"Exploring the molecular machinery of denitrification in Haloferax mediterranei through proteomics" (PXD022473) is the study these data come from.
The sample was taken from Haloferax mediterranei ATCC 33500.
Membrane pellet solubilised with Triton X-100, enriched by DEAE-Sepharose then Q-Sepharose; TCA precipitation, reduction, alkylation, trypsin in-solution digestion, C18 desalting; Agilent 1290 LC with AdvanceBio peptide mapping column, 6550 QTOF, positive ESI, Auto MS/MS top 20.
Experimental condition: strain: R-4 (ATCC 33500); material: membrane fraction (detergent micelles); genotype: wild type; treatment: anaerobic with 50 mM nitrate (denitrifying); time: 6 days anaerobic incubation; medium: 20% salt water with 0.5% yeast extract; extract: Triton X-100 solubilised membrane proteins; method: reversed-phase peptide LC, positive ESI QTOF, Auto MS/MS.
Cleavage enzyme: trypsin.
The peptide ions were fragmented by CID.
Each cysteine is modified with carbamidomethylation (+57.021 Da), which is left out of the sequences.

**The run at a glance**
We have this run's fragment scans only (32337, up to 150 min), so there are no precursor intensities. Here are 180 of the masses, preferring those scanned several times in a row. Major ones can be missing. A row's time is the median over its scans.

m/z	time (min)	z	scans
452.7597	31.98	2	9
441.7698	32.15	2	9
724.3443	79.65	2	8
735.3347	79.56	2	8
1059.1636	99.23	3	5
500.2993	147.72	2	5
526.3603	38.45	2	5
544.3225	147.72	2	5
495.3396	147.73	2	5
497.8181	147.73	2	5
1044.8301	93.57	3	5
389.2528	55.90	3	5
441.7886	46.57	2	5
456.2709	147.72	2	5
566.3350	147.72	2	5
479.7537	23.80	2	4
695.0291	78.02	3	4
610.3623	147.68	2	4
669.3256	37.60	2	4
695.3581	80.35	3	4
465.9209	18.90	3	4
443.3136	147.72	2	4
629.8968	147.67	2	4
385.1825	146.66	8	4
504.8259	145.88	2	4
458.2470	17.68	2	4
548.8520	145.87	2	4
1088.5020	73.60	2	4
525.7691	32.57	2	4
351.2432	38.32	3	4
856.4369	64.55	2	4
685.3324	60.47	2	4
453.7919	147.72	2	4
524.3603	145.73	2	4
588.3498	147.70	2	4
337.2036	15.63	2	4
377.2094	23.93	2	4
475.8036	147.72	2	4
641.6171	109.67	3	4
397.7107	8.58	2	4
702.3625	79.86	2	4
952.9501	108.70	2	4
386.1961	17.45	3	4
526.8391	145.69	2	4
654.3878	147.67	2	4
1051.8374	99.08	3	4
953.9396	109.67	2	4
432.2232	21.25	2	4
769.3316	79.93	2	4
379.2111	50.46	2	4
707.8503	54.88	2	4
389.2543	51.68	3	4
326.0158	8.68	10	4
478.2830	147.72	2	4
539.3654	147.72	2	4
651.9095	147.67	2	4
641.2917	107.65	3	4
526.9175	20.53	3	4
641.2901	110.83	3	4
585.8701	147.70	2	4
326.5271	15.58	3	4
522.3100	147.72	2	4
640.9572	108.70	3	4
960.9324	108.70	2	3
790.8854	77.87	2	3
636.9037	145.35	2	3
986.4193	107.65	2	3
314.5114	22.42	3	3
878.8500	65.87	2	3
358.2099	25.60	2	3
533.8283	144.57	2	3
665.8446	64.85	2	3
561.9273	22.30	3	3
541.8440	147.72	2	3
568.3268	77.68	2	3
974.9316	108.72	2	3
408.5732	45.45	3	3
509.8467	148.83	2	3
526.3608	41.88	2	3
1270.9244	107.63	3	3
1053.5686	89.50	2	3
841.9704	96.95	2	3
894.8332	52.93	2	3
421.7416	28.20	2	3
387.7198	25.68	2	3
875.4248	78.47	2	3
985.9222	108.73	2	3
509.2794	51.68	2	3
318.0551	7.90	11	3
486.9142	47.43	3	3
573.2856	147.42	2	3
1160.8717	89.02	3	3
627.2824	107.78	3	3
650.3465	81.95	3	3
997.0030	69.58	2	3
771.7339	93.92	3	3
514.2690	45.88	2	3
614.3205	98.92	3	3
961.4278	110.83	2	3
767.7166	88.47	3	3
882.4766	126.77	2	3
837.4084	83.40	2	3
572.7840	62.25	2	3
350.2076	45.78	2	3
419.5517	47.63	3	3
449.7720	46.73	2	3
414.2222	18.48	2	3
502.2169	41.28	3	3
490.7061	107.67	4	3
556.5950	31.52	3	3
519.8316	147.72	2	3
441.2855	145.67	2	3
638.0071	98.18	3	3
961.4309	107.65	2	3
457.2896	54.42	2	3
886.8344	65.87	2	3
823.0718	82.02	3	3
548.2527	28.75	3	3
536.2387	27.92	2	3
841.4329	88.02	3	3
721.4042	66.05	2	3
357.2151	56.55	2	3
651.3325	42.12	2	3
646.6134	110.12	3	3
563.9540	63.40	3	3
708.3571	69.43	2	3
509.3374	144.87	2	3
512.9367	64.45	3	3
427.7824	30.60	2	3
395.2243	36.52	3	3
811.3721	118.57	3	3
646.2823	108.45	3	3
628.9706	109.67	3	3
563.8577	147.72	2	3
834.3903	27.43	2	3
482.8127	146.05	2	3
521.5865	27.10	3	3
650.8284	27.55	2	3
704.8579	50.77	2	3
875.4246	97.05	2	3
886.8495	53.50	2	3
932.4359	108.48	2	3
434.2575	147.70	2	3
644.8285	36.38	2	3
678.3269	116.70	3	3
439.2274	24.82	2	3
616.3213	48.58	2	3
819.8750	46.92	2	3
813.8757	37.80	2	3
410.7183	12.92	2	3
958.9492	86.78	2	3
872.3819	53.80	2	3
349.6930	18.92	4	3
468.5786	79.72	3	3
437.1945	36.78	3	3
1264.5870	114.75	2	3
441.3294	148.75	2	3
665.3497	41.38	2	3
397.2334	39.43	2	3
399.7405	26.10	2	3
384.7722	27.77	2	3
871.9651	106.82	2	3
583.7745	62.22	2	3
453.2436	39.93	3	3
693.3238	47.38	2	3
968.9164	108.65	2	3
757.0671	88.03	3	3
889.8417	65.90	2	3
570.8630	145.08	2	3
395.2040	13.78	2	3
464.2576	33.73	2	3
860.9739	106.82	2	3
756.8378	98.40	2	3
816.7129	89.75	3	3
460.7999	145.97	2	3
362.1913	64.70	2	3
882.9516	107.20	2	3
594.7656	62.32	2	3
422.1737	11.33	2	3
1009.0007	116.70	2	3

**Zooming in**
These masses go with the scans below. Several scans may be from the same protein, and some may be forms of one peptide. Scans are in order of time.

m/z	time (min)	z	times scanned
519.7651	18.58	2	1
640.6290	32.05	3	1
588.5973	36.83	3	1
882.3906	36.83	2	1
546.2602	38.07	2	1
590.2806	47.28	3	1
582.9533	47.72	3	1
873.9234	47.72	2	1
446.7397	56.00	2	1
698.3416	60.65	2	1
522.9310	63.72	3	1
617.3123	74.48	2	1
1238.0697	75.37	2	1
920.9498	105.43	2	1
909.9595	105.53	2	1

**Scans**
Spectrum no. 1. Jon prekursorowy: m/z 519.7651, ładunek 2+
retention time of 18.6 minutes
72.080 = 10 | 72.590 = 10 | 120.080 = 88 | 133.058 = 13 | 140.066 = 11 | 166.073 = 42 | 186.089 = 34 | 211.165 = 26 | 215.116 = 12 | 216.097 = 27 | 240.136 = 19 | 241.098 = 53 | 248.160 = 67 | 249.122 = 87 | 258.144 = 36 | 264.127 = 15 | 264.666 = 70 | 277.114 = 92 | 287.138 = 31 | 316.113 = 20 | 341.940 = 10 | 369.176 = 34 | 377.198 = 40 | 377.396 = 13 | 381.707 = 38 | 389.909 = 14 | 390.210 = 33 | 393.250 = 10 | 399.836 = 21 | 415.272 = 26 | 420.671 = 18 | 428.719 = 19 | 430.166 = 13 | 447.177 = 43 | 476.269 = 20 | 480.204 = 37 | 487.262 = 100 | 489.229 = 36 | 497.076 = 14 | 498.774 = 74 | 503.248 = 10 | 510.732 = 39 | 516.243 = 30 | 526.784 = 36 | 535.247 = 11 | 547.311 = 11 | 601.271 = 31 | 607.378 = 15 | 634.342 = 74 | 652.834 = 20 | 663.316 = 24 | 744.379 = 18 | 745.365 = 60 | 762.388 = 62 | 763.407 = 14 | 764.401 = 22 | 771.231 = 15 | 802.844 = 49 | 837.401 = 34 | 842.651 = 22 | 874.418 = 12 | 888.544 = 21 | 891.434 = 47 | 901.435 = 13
Interpreted peaks: {"Imm-V": 72.080, "Imm-F": 120.080, "y2": 248.160, "a2": 249.122, "internal-SAV": 258.144, "b2": 277.114, "y3": 377.198, "y7++": 381.707, "y4": 476.269, "y5": 547.311, "y6": 634.342, "y7-H2O": 744.379, "y7-NH3": 745.365, "y7": 762.388, "y8-NH3": 874.418, "y8": 891.434}
Top hit: FEQSAVETK [90%]
Protein: Putative respiratory nitrate reductase heme subunit ORF7 (HFX_5102, I3R9M7)

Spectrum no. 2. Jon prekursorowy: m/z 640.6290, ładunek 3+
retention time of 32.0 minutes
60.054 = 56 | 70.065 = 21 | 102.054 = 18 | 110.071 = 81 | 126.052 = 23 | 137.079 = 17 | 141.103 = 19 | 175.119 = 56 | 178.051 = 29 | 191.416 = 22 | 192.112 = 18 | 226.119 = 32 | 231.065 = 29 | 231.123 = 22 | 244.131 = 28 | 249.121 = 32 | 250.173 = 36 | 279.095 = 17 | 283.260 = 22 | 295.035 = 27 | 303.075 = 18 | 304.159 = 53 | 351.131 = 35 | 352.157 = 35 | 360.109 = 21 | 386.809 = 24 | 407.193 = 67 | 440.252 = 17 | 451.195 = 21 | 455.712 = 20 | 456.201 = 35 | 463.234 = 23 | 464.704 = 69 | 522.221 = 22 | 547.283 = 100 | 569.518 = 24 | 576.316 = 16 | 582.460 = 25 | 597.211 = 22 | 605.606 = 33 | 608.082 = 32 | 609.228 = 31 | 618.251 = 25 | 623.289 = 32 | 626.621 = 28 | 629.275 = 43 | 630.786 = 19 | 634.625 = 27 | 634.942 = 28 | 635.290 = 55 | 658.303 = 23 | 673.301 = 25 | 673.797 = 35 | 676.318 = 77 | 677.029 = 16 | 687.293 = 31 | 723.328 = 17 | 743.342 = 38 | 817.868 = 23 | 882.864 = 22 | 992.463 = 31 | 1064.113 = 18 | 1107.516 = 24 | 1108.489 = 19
Interpreted peaks: {"Imm-E": 102.054, "Imm-H": 110.071, "y1": 175.119, "y2": 304.159, "y7++": 407.193, "y8-H2O++": 455.712, "y8-NH3++": 456.201, "y8++": 464.704, "y9++": 522.221, "y5": 547.283, "parent-H2O+++": 634.625, "parent-NH3+++": 634.942, "y6-H2O": 658.303, "y6": 676.318, "b11++": 687.293, "y14++": 817.868, "b8": 992.463, "b9": 1107.516}
Top hit: RELTTFEDDHEATAER [99%]
Protein: Hemerythrin HHE cation binding region (HFX_5144, I3R9R8)

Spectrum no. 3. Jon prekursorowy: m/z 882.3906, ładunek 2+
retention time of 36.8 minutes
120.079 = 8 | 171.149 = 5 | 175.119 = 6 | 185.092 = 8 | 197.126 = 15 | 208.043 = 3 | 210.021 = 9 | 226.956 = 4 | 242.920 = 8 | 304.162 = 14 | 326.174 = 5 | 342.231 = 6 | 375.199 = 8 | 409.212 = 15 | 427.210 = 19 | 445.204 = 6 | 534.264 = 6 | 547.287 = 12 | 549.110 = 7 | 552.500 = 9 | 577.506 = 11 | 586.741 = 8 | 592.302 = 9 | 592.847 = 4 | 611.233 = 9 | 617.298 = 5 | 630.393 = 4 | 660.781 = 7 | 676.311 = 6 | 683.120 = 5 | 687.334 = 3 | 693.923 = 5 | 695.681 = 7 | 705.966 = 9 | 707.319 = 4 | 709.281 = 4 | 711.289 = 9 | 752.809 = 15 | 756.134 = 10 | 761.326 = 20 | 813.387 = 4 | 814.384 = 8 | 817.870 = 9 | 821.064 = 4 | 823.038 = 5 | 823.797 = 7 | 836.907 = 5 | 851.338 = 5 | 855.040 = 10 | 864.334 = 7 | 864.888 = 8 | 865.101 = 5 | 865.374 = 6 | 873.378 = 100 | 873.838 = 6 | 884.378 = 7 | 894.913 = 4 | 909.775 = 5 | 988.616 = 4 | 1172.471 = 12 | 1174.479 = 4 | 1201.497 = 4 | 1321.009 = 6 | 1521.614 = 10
Compared with scan 2, this peptide measures about 156.10 Da lighter. The peaks in common include scan 2's y1, y2, y5 and y14++.
Interpreted peaks: {"Imm-F": 120.079, "y1": 175.119, "y2": 304.162, "b3-H2O": 326.174, "y3": 375.199, "y5": 547.287, "y10++": 586.741, "b5": 592.302, "y13-NH3++": 752.809, "y13++": 761.326, "y7": 813.387, "y14++": 817.870, "parent-H2O++": 873.378}
Top hit: ELTTFEDDHEATAER [99%]
Protein: Hemerythrin HHE cation binding region (HFX_5144, I3R9R8)

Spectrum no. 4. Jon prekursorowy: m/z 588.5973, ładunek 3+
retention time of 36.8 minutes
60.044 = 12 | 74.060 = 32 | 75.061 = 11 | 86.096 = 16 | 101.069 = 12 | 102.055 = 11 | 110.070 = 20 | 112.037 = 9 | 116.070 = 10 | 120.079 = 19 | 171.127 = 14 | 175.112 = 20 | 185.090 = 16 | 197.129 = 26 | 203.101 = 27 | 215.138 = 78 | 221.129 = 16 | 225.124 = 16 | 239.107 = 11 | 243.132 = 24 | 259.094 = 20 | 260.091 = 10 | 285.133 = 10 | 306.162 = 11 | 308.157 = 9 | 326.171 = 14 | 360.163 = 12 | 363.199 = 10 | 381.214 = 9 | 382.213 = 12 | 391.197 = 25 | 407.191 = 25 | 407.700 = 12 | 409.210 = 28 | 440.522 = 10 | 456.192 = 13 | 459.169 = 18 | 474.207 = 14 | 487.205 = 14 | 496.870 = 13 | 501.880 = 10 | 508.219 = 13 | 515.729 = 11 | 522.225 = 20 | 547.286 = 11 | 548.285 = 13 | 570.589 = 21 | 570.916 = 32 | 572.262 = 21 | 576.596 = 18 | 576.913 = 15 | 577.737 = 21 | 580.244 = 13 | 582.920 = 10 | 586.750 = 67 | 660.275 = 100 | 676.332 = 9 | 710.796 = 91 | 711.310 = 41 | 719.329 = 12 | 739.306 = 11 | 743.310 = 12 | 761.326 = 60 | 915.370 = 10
The same neutral mass as scan 3, at another charge and at about the same time. The peaks in common include that scan's y5, y10++ and y13++.
Interpreted peaks: {"Imm-T": 74.060, "Imm-L/I": 86.096, "a1": 102.055, "Imm-H": 110.070, "Imm-F": 120.079, "internal-TT-H2O": 185.090, "internal-TT": 203.101, "a2": 215.138, "b2-H2O": 225.124, "b2": 243.132, "b3-H2O": 326.171, "y7++": 407.191, "y8-NH3++": 456.192, "y12+++": 474.207, "y9++": 522.225, "y5": 547.286, "y10-H2O++": 577.737, "parent-NH3+++": 582.920, "y10++": 586.750, "y11++": 660.275, "y6": 676.332, "y12++": 710.796, "y13++": 761.326}
Top hit: ELTTFEDDHEATAER [99%]
Protein: Hemerythrin HHE cation binding region (HFX_5144, I3R9R8)

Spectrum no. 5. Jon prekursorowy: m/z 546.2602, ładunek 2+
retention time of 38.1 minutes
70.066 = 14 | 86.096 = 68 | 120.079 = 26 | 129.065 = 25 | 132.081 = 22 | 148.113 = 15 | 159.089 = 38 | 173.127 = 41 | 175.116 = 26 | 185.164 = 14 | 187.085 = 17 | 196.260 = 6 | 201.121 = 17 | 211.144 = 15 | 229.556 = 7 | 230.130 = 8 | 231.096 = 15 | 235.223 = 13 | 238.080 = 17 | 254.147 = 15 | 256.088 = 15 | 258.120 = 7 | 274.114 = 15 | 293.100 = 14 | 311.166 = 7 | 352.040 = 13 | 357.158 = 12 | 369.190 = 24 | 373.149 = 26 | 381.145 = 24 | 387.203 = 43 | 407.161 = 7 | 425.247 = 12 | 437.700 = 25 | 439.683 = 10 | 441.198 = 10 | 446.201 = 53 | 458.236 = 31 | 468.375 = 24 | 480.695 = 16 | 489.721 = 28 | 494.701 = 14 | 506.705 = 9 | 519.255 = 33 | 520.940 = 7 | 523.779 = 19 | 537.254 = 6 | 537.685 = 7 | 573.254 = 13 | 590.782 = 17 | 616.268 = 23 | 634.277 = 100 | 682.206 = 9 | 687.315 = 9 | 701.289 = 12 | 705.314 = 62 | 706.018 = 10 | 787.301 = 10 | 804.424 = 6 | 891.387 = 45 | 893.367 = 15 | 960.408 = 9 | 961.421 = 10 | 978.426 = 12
Interpreted peaks: {"Imm-L/I": 86.096, "a2": 173.127, "y1": 175.116, "b2": 201.121, "b3-H2O": 369.190, "internal-WAD": 373.149, "b3": 387.203, "y8++": 446.201, "b4": 458.236, "y9++": 489.721, "y5": 519.255, "parent-H2O++": 537.254, "y6-H2O": 616.268, "y6": 634.277, "y7-H2O": 687.315, "y7": 705.314, "y8": 891.387, "y9-H2O": 960.408, "y9": 978.426}
Top hit: LSWADGTADR [99%]
Protein: Putative respiratory nitrate reductase heme subunit ORF7 (HFX_5102, I3R9M7)

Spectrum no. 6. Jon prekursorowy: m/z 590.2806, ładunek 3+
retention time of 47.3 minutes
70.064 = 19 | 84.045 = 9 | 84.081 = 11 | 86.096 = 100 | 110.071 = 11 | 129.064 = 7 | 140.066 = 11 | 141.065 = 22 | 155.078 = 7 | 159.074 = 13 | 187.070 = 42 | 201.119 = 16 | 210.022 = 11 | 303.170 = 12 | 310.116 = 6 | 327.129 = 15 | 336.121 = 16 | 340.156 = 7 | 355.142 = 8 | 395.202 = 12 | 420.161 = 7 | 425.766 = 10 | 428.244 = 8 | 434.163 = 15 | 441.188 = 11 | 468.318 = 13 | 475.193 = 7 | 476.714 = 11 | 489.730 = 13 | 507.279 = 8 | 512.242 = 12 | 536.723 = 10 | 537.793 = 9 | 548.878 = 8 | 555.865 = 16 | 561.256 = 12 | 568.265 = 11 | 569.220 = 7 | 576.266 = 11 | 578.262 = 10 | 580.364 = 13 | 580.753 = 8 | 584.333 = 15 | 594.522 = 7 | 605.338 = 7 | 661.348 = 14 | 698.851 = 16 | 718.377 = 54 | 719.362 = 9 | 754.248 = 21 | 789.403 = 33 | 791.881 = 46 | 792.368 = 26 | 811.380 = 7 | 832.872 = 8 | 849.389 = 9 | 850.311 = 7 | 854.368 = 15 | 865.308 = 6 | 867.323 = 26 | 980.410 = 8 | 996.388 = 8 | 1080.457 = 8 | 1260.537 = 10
Interpreted peaks: {"Imm-P": 70.064, "Imm-E-H2O": 84.045, "Imm-K-NH3": 84.081, "Imm-L/I": 86.096, "internal-AG": 129.064, "a2": 159.074, "b2": 187.070, "y9++": 395.202, "y5": 507.279, "y7": 661.348, "y14++": 698.851, "y8": 718.377, "b7": 754.248, "y9": 789.403, "y16++": 791.881, "y17++": 849.389, "b8": 867.323, "b9": 980.410}
Top hit: ADGETEELLAGGPGTTTK, carrying a sodium ion in place of a proton (+21.982 Da) at an undetermined site [90%]
Protein: Putative respiratory nitrate reductase heme subunit ORF7 (HFX_5102, I3R9M7)

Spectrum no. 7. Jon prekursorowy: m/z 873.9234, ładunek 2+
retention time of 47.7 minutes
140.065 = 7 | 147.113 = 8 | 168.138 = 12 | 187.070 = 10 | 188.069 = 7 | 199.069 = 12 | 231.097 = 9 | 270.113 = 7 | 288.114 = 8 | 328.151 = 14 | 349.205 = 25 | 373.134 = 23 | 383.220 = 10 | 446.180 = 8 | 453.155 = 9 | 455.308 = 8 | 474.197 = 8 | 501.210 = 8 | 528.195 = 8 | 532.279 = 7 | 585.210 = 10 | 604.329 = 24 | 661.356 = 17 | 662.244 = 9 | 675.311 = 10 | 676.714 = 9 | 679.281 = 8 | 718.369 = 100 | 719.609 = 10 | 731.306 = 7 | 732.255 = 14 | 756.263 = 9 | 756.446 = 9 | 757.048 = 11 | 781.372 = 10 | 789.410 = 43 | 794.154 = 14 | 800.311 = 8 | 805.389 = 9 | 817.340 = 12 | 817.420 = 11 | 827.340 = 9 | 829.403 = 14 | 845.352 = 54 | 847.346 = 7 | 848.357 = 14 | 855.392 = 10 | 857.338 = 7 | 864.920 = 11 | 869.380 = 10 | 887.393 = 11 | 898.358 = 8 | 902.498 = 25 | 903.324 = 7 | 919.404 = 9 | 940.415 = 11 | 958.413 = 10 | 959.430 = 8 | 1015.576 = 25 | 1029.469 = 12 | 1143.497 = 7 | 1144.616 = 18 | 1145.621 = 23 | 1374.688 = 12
Relative to scan 6, this peptide measures about 21.99 Da lighter. Recurring here: scan 6's b2, y7, y8 and y9. Moved by the same mass: scan 6's b7 to 732.255, b8 to 845.352.
Interpreted peaks: {"y1": 147.113, "b2": 187.070, "internal-ET": 231.097, "y3": 349.205, "b4": 373.134, "b6-H2O": 585.210, "y6": 604.329, "y7": 661.356, "y8": 718.369, "b7": 732.255, "y9": 789.410, "b8-H2O": 827.340, "y17-H2O++": 829.403, "b8": 845.352, "parent-H2O++": 864.920, "y10": 902.498, "b9-H2O": 940.415, "y11": 1015.576, "b10": 1029.469, "b12": 1143.497, "y12": 1144.616, "y12 isotope": 1145.621, "y14": 1374.688}
Top hit: ADGETEELLAGGPGTTTK [99%]
Protein: Putative respiratory nitrate reductase heme subunit ORF7 (HFX_5102, I3R9M7)

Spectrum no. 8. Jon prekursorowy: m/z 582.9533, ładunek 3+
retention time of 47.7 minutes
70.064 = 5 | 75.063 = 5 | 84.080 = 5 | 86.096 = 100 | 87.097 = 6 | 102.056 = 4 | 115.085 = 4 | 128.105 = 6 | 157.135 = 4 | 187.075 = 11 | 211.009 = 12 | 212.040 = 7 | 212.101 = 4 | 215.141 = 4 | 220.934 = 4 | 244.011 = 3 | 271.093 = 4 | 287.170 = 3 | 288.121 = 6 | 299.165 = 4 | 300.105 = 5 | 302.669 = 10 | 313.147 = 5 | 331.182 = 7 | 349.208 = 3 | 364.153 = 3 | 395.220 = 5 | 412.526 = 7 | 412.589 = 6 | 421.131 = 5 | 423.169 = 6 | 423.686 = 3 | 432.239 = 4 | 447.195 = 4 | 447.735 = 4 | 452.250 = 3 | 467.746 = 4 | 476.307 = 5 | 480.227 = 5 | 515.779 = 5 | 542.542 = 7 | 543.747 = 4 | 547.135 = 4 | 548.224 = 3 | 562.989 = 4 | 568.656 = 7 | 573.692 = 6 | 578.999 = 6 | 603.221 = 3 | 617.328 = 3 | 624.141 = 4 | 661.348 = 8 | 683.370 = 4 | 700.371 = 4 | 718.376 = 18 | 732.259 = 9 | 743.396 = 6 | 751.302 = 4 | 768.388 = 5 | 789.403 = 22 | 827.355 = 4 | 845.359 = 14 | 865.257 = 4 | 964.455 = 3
The same neutral mass as scan 7, in a different charge state and at about the same time. Recurring here: scan 7's b2, b7, b8, y3, y7, y8 and y9.
Interpreted peaks: {"Imm-P": 70.064, "Imm-K-NH3": 84.080, "Imm-L/I": 86.096, "Imm-E": 102.056, "b2": 187.075, "internal-GGP": 212.101, "internal-GET": 288.121, "y6++": 302.669, "y7++": 331.182, "y3": 349.208, "y4-H2O": 432.239, "b6": 603.221, "y7": 661.348, "y8-H2O": 700.371, "y8": 718.376, "b7": 732.259, "y9": 789.403, "b8-H2O": 827.355, "b8": 845.359}
Top hit: ADGETEELLAGGPGTTTK [99%]
Protein: Putative respiratory nitrate reductase heme subunit ORF7 (HFX_5102, I3R9M7)

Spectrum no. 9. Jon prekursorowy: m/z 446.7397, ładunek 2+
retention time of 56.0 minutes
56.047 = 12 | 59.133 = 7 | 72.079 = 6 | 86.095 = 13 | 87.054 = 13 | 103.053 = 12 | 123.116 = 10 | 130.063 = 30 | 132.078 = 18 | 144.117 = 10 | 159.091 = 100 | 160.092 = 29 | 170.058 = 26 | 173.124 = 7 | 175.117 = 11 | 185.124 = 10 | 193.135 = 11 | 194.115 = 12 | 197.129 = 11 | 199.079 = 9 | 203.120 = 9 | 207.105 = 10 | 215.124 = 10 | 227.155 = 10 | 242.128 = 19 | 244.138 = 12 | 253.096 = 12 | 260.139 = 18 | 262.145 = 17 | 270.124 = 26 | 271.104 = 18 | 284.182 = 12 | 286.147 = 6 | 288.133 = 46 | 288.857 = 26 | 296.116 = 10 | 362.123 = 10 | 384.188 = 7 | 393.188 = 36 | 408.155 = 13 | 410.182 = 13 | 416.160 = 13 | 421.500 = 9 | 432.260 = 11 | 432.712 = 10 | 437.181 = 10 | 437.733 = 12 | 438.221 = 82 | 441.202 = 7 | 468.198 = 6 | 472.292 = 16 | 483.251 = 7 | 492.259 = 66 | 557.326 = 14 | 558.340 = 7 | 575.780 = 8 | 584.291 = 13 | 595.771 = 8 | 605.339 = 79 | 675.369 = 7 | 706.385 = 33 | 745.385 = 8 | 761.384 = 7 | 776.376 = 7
Interpreted peaks: {"Imm-V": 72.079, "Imm-L/I": 86.095, "Imm-W": 159.091, "y1": 175.117, "y2-H2O": 244.138, "a2": 260.139, "b2-H2O": 270.124, "b2": 288.133, "y3": 393.188, "parent-H2O++": 437.733, "parent-NH3++": 438.221, "y4": 492.259, "y5": 605.339, "y6": 706.385}
Top hit: WTIVMSR [99%]
Protein: Putative respiratory nitrate reductase heme subunit ORF7 (HFX_5102, I3R9M7)

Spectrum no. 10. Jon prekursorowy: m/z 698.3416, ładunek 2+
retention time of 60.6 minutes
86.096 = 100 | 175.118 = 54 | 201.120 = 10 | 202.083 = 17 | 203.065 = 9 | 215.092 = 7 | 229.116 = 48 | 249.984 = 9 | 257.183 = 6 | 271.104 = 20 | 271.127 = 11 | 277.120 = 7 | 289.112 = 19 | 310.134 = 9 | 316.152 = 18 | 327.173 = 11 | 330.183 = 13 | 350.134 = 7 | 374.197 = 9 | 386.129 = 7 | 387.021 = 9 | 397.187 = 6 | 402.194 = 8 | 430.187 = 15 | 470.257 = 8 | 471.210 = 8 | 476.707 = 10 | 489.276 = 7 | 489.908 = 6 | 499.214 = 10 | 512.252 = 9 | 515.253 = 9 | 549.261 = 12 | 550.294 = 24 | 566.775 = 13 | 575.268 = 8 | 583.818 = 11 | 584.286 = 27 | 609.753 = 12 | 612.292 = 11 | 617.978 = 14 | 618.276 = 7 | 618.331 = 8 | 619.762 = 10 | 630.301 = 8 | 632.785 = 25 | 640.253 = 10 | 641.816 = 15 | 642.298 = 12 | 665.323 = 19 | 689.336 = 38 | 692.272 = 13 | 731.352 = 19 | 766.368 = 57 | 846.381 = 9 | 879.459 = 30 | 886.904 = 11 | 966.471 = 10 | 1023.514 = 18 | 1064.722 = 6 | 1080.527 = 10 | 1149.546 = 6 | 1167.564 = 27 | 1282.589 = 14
Interpreted peaks: {"Imm-L/I": 86.096, "y1": 175.118, "a2": 201.120, "internal-SGG": 202.083, "internal-DS": 203.065, "b2": 229.116, "internal-SGGS": 289.112, "b3": 316.152, "a5": 402.194, "b5": 430.187, "b6-H2O": 499.214, "y9++": 512.252, "y4": 550.294, "y11++": 584.286, "b7-H2O": 612.292, "b7": 630.301, "y12-H2O++": 632.785, "y5": 665.323, "parent-H2O++": 689.336, "b8": 731.352, "y6": 766.368, "b9": 846.381, "y7": 879.459, "y8": 966.471, "y9": 1023.514, "y10": 1080.527, "y11-H2O": 1149.546, "y11": 1167.564, "y12": 1282.589}
Top hit: LDSGGSLTDFEVR [99%]
Protein: Hemerythrin HHE cation binding region (HFX_5144, I3R9R8)

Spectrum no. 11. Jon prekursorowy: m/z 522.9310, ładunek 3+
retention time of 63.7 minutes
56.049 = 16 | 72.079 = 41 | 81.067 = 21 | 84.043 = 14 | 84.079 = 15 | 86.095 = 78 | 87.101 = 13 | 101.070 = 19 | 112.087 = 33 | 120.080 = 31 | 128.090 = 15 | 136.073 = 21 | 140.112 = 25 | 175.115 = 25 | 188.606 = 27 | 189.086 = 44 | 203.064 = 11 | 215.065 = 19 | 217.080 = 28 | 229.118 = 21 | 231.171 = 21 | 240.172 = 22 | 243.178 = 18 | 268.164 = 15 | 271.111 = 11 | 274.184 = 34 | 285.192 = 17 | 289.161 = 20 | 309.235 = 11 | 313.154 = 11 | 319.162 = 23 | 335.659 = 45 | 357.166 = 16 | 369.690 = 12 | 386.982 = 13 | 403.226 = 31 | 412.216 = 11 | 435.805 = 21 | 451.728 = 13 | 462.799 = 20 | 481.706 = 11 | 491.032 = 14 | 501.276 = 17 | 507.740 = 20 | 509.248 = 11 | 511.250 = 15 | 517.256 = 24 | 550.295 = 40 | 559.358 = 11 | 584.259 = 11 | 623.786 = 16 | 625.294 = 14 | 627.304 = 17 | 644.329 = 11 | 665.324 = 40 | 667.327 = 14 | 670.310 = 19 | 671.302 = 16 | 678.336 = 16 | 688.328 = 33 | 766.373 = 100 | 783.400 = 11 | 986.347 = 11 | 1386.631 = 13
Relative to scan 10, this peptide measures about 171.10 Da heavier. The peaks in common include that scan's y4, y5 and y6.
Interpreted peaks: {"Imm-V": 72.079, "Imm-E-H2O": 84.043, "Imm-L/I": 86.095, "Imm-R-NH3": 112.087, "Imm-F": 120.080, "internal-TD-CO": 189.086, "internal-DS": 203.064, "internal-TD": 217.080, "internal-LD": 229.118, "b2-NH3": 268.164, "y2": 274.184, "b2": 285.192, "b7-H2O++": 335.659, "y3": 403.226, "b9++": 451.728, "b10++": 509.248, "parent-NH3+++": 517.256, "y4": 550.295, "b6-NH3": 584.259, "y5": 665.324, "b7-H2O": 670.310, "b7-NH3": 671.302, "b7": 688.328, "y6": 766.373, "b8-H2O": 783.400}
Top hit: K[+43.0058]LDSGGSLTDFEVR [70%] / [+43.0058]-KLDSGGSLTDFEVR [15%]
Positional isomers that this scan does not fully resolve.
Protein: Hemerythrin HHE cation binding region (HFX_5144, I3R9R8)

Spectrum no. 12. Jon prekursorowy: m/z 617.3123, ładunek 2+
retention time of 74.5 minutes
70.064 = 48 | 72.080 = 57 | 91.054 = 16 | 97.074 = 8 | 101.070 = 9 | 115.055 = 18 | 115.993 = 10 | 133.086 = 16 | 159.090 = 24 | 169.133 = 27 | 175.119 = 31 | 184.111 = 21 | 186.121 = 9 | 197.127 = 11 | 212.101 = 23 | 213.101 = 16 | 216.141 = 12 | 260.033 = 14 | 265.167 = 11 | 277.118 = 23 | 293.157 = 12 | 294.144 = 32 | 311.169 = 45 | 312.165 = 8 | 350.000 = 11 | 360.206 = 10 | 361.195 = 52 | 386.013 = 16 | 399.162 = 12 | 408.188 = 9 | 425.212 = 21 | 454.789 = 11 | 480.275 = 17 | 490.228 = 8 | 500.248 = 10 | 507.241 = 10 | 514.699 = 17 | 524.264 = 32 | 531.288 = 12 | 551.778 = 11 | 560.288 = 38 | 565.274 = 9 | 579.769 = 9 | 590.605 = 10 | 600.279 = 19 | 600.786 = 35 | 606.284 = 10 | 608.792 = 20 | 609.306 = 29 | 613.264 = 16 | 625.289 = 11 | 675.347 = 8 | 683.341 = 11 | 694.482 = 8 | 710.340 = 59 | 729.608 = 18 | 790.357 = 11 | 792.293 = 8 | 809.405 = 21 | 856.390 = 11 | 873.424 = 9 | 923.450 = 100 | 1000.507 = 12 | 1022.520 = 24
Interpreted peaks: {"Imm-P": 70.064, "Imm-V": 72.080, "Imm-W": 159.090, "internal-PV-CO": 169.133, "y1": 175.119, "a2": 184.111, "internal-PV": 197.127, "b2": 212.101, "b3-H2O": 293.157, "b3-NH3": 294.144, "b3": 311.169, "y2": 361.195, "b4-NH3": 408.188, "b4": 425.212, "y3-NH3": 507.241, "y3": 524.264, "y8-NH3++": 551.778, "y8++": 560.288, "parent-NH3++": 608.792, "y4": 710.340, "y5": 809.405, "b7-NH3": 856.390, "b7": 873.424, "y6": 923.450, "y7": 1022.520}
Top hit: NPVNVWYWR [99%]
Protein: Putative respiratory nitrate reductase heme subunit ORF7 (HFX_5102, I3R9M7)

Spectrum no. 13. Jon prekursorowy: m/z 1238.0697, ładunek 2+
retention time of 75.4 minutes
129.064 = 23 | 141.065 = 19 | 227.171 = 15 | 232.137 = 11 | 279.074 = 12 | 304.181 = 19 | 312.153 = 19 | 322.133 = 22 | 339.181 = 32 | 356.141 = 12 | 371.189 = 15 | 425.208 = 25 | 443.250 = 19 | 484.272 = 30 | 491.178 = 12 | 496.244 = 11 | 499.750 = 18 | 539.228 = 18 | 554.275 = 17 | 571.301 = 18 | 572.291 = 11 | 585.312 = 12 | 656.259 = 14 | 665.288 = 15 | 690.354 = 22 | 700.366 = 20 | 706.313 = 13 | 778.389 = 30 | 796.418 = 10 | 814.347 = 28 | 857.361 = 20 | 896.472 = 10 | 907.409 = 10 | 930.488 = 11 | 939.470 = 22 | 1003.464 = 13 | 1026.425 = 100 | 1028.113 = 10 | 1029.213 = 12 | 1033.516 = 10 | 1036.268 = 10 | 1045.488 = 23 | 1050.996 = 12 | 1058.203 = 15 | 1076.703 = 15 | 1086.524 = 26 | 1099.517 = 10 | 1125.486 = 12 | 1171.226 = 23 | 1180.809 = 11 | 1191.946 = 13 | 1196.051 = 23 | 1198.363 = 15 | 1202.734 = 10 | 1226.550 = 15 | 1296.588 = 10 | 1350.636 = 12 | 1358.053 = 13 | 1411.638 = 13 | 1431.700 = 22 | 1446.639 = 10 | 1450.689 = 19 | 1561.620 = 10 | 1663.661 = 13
Interpreted peaks: {"internal-VPD": 312.153, "b3": 371.189, "y3": 425.208, "b4": 484.272, "y4": 496.244, "b5-NH3": 554.275, "b5": 571.301, "b7-NH3": 796.418, "y7": 814.347, "b8-H2O": 896.472, "y9": 1026.425, "b10": 1086.524, "y10": 1125.486, "y11": 1226.550, "b12": 1350.636, "b13-H2O": 1431.700, "y13": 1446.639, "y14": 1561.620}
Top hit: LEQLSELTDGYTVPDSACASYR [99%]
Protein: Hemerythrin HHE cation binding region (HFX_5144, I3R9R8)

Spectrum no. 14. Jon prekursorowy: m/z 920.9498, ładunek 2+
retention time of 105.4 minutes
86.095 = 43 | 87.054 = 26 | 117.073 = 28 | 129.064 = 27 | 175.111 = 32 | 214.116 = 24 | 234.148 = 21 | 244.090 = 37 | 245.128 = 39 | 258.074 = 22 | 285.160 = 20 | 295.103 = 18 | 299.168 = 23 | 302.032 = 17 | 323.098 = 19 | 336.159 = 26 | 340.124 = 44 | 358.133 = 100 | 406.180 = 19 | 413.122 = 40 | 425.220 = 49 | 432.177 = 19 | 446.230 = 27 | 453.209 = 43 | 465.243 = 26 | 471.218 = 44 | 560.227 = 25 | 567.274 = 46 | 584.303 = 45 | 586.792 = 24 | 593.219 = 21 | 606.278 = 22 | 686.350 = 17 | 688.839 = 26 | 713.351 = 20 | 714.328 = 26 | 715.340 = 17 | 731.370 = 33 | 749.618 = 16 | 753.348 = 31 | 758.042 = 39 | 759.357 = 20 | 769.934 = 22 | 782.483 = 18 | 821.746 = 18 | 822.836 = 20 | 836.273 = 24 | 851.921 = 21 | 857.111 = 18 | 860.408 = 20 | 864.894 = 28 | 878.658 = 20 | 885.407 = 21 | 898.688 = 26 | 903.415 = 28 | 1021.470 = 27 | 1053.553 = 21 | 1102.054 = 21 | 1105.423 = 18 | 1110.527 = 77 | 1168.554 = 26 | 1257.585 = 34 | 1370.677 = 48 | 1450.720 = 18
Interpreted peaks: {"Imm-L/I": 86.095, "Imm-N": 87.054, "b2": 244.090, "b3-H2O": 340.124, "b3": 358.133, "y4": 413.122, "b4-H2O": 453.209, "b4": 471.218, "b5-NH3": 567.274, "b5": 584.303, "b6-H2O": 713.351, "b6": 731.370, "y11": 1110.527, "y12": 1257.585, "y13": 1370.677}
Top hit: ENNILFPTVVSTLDADA + a sodium ion in place of a proton (+21.982 Da) (site open) [40%]
Protein: Hemerythrin HHE cation binding region (HFX_5144, I3R9R8), if the peptide is right

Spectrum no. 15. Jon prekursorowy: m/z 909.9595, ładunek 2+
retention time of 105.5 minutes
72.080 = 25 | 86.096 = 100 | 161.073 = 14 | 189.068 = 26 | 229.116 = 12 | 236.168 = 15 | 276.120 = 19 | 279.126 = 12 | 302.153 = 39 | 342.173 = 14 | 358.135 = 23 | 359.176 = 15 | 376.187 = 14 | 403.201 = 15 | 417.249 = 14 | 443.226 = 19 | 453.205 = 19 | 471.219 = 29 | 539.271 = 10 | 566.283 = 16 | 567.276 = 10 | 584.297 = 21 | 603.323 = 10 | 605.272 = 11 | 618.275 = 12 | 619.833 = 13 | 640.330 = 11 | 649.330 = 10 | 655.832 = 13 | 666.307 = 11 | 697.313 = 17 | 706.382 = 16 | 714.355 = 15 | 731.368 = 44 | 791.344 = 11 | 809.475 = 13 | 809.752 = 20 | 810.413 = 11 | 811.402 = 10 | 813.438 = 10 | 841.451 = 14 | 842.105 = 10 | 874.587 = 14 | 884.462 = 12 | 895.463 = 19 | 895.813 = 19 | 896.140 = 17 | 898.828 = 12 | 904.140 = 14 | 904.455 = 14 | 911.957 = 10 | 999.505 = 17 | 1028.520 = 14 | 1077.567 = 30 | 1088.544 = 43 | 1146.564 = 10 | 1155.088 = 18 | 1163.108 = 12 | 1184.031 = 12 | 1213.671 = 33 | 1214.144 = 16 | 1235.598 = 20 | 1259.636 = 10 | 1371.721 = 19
Interpreted peaks: {"Imm-V": 72.080, "Imm-L/I": 86.096, "y3": 276.120, "internal-NNI": 342.173, "b3": 358.135, "a4": 443.226, "b4-H2O": 453.205, "b4": 471.219, "b5-H2O": 566.283, "b5-NH3": 567.276, "b5": 584.297, "y6": 605.272, "b6-NH3": 714.355, "b6": 731.368, "b7-H2O": 810.413, "b7-NH3": 811.402, "y11": 1088.544, "y12": 1235.598}
Top hit: ENNILFPTVVSTLDADA [90%]
Protein: Hemerythrin HHE cation binding region (HFX_5144, I3R9R8)

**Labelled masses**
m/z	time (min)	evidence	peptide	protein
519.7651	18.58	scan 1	FEQSAVETK	HFX_5102
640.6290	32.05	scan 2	RELTTFEDDHEATAER	Hemerythrin HHE cation binding region (I3R9R8)
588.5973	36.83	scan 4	ELTTFEDDHEATAER	Hemerythrin HHE cation binding region (I3R9R8)
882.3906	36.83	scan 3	ELTTFEDDHEATAER	Hemerythrin HHE cation binding region (I3R9R8)
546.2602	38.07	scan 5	LSWADGTADR	HFX_5102
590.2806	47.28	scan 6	ADGETEELLAGGPGTTTK with a sodium ion in place of a proton (+21.982 Da) (unlocalised)	HFX_5102
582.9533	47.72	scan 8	ADGETEELLAGGPGTTTK	HFX_5102
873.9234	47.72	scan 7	ADGETEELLAGGPGTTTK	HFX_5102
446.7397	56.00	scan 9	WTIVMSR	HFX_5102
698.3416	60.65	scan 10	LDSGGSLTDFEVR	Hemerythrin HHE cation binding region (I3R9R8)
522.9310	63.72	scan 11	K[+43.0058]LDSGGSLTDFEVR (site uncertain)	Hemerythrin HHE cation binding region (I3R9R8)
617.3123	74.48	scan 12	NPVNVWYWR	HFX_5102
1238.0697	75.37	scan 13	LEQLSELTDGYTVPDSACASYR	Hemerythrin HHE cation binding region (I3R9R8)
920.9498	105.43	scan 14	ENNILFPTVVSTLDADA with a sodium ion in place of a proton (+21.982 Da); the site is not settled (only a guess)	Hemerythrin HHE cation binding region (I3R9R8), if the peptide is right
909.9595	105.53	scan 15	ENNILFPTVVSTLDADA	Hemerythrin HHE cation binding region (I3R9R8)

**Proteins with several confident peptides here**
- Scans 1, 5, 6, 7, 8, 9 and 12: 5 peptides of Putative respiratory nitrate reductase heme subunit ORF7 (HFX_5102, I3R9M7). These scans cover residues 101-110, 143-178 and 186-192 of its 276 residues.
- Scans 2, 3, 4, 10, 11, 13 and 15: 6 peptides of Hemerythrin HHE cation binding region (HFX_5144, I3R9R8). These scans cover residues 151-164, 168-205 and 225-241 of its 241 residues. Scan 14 may belong here too.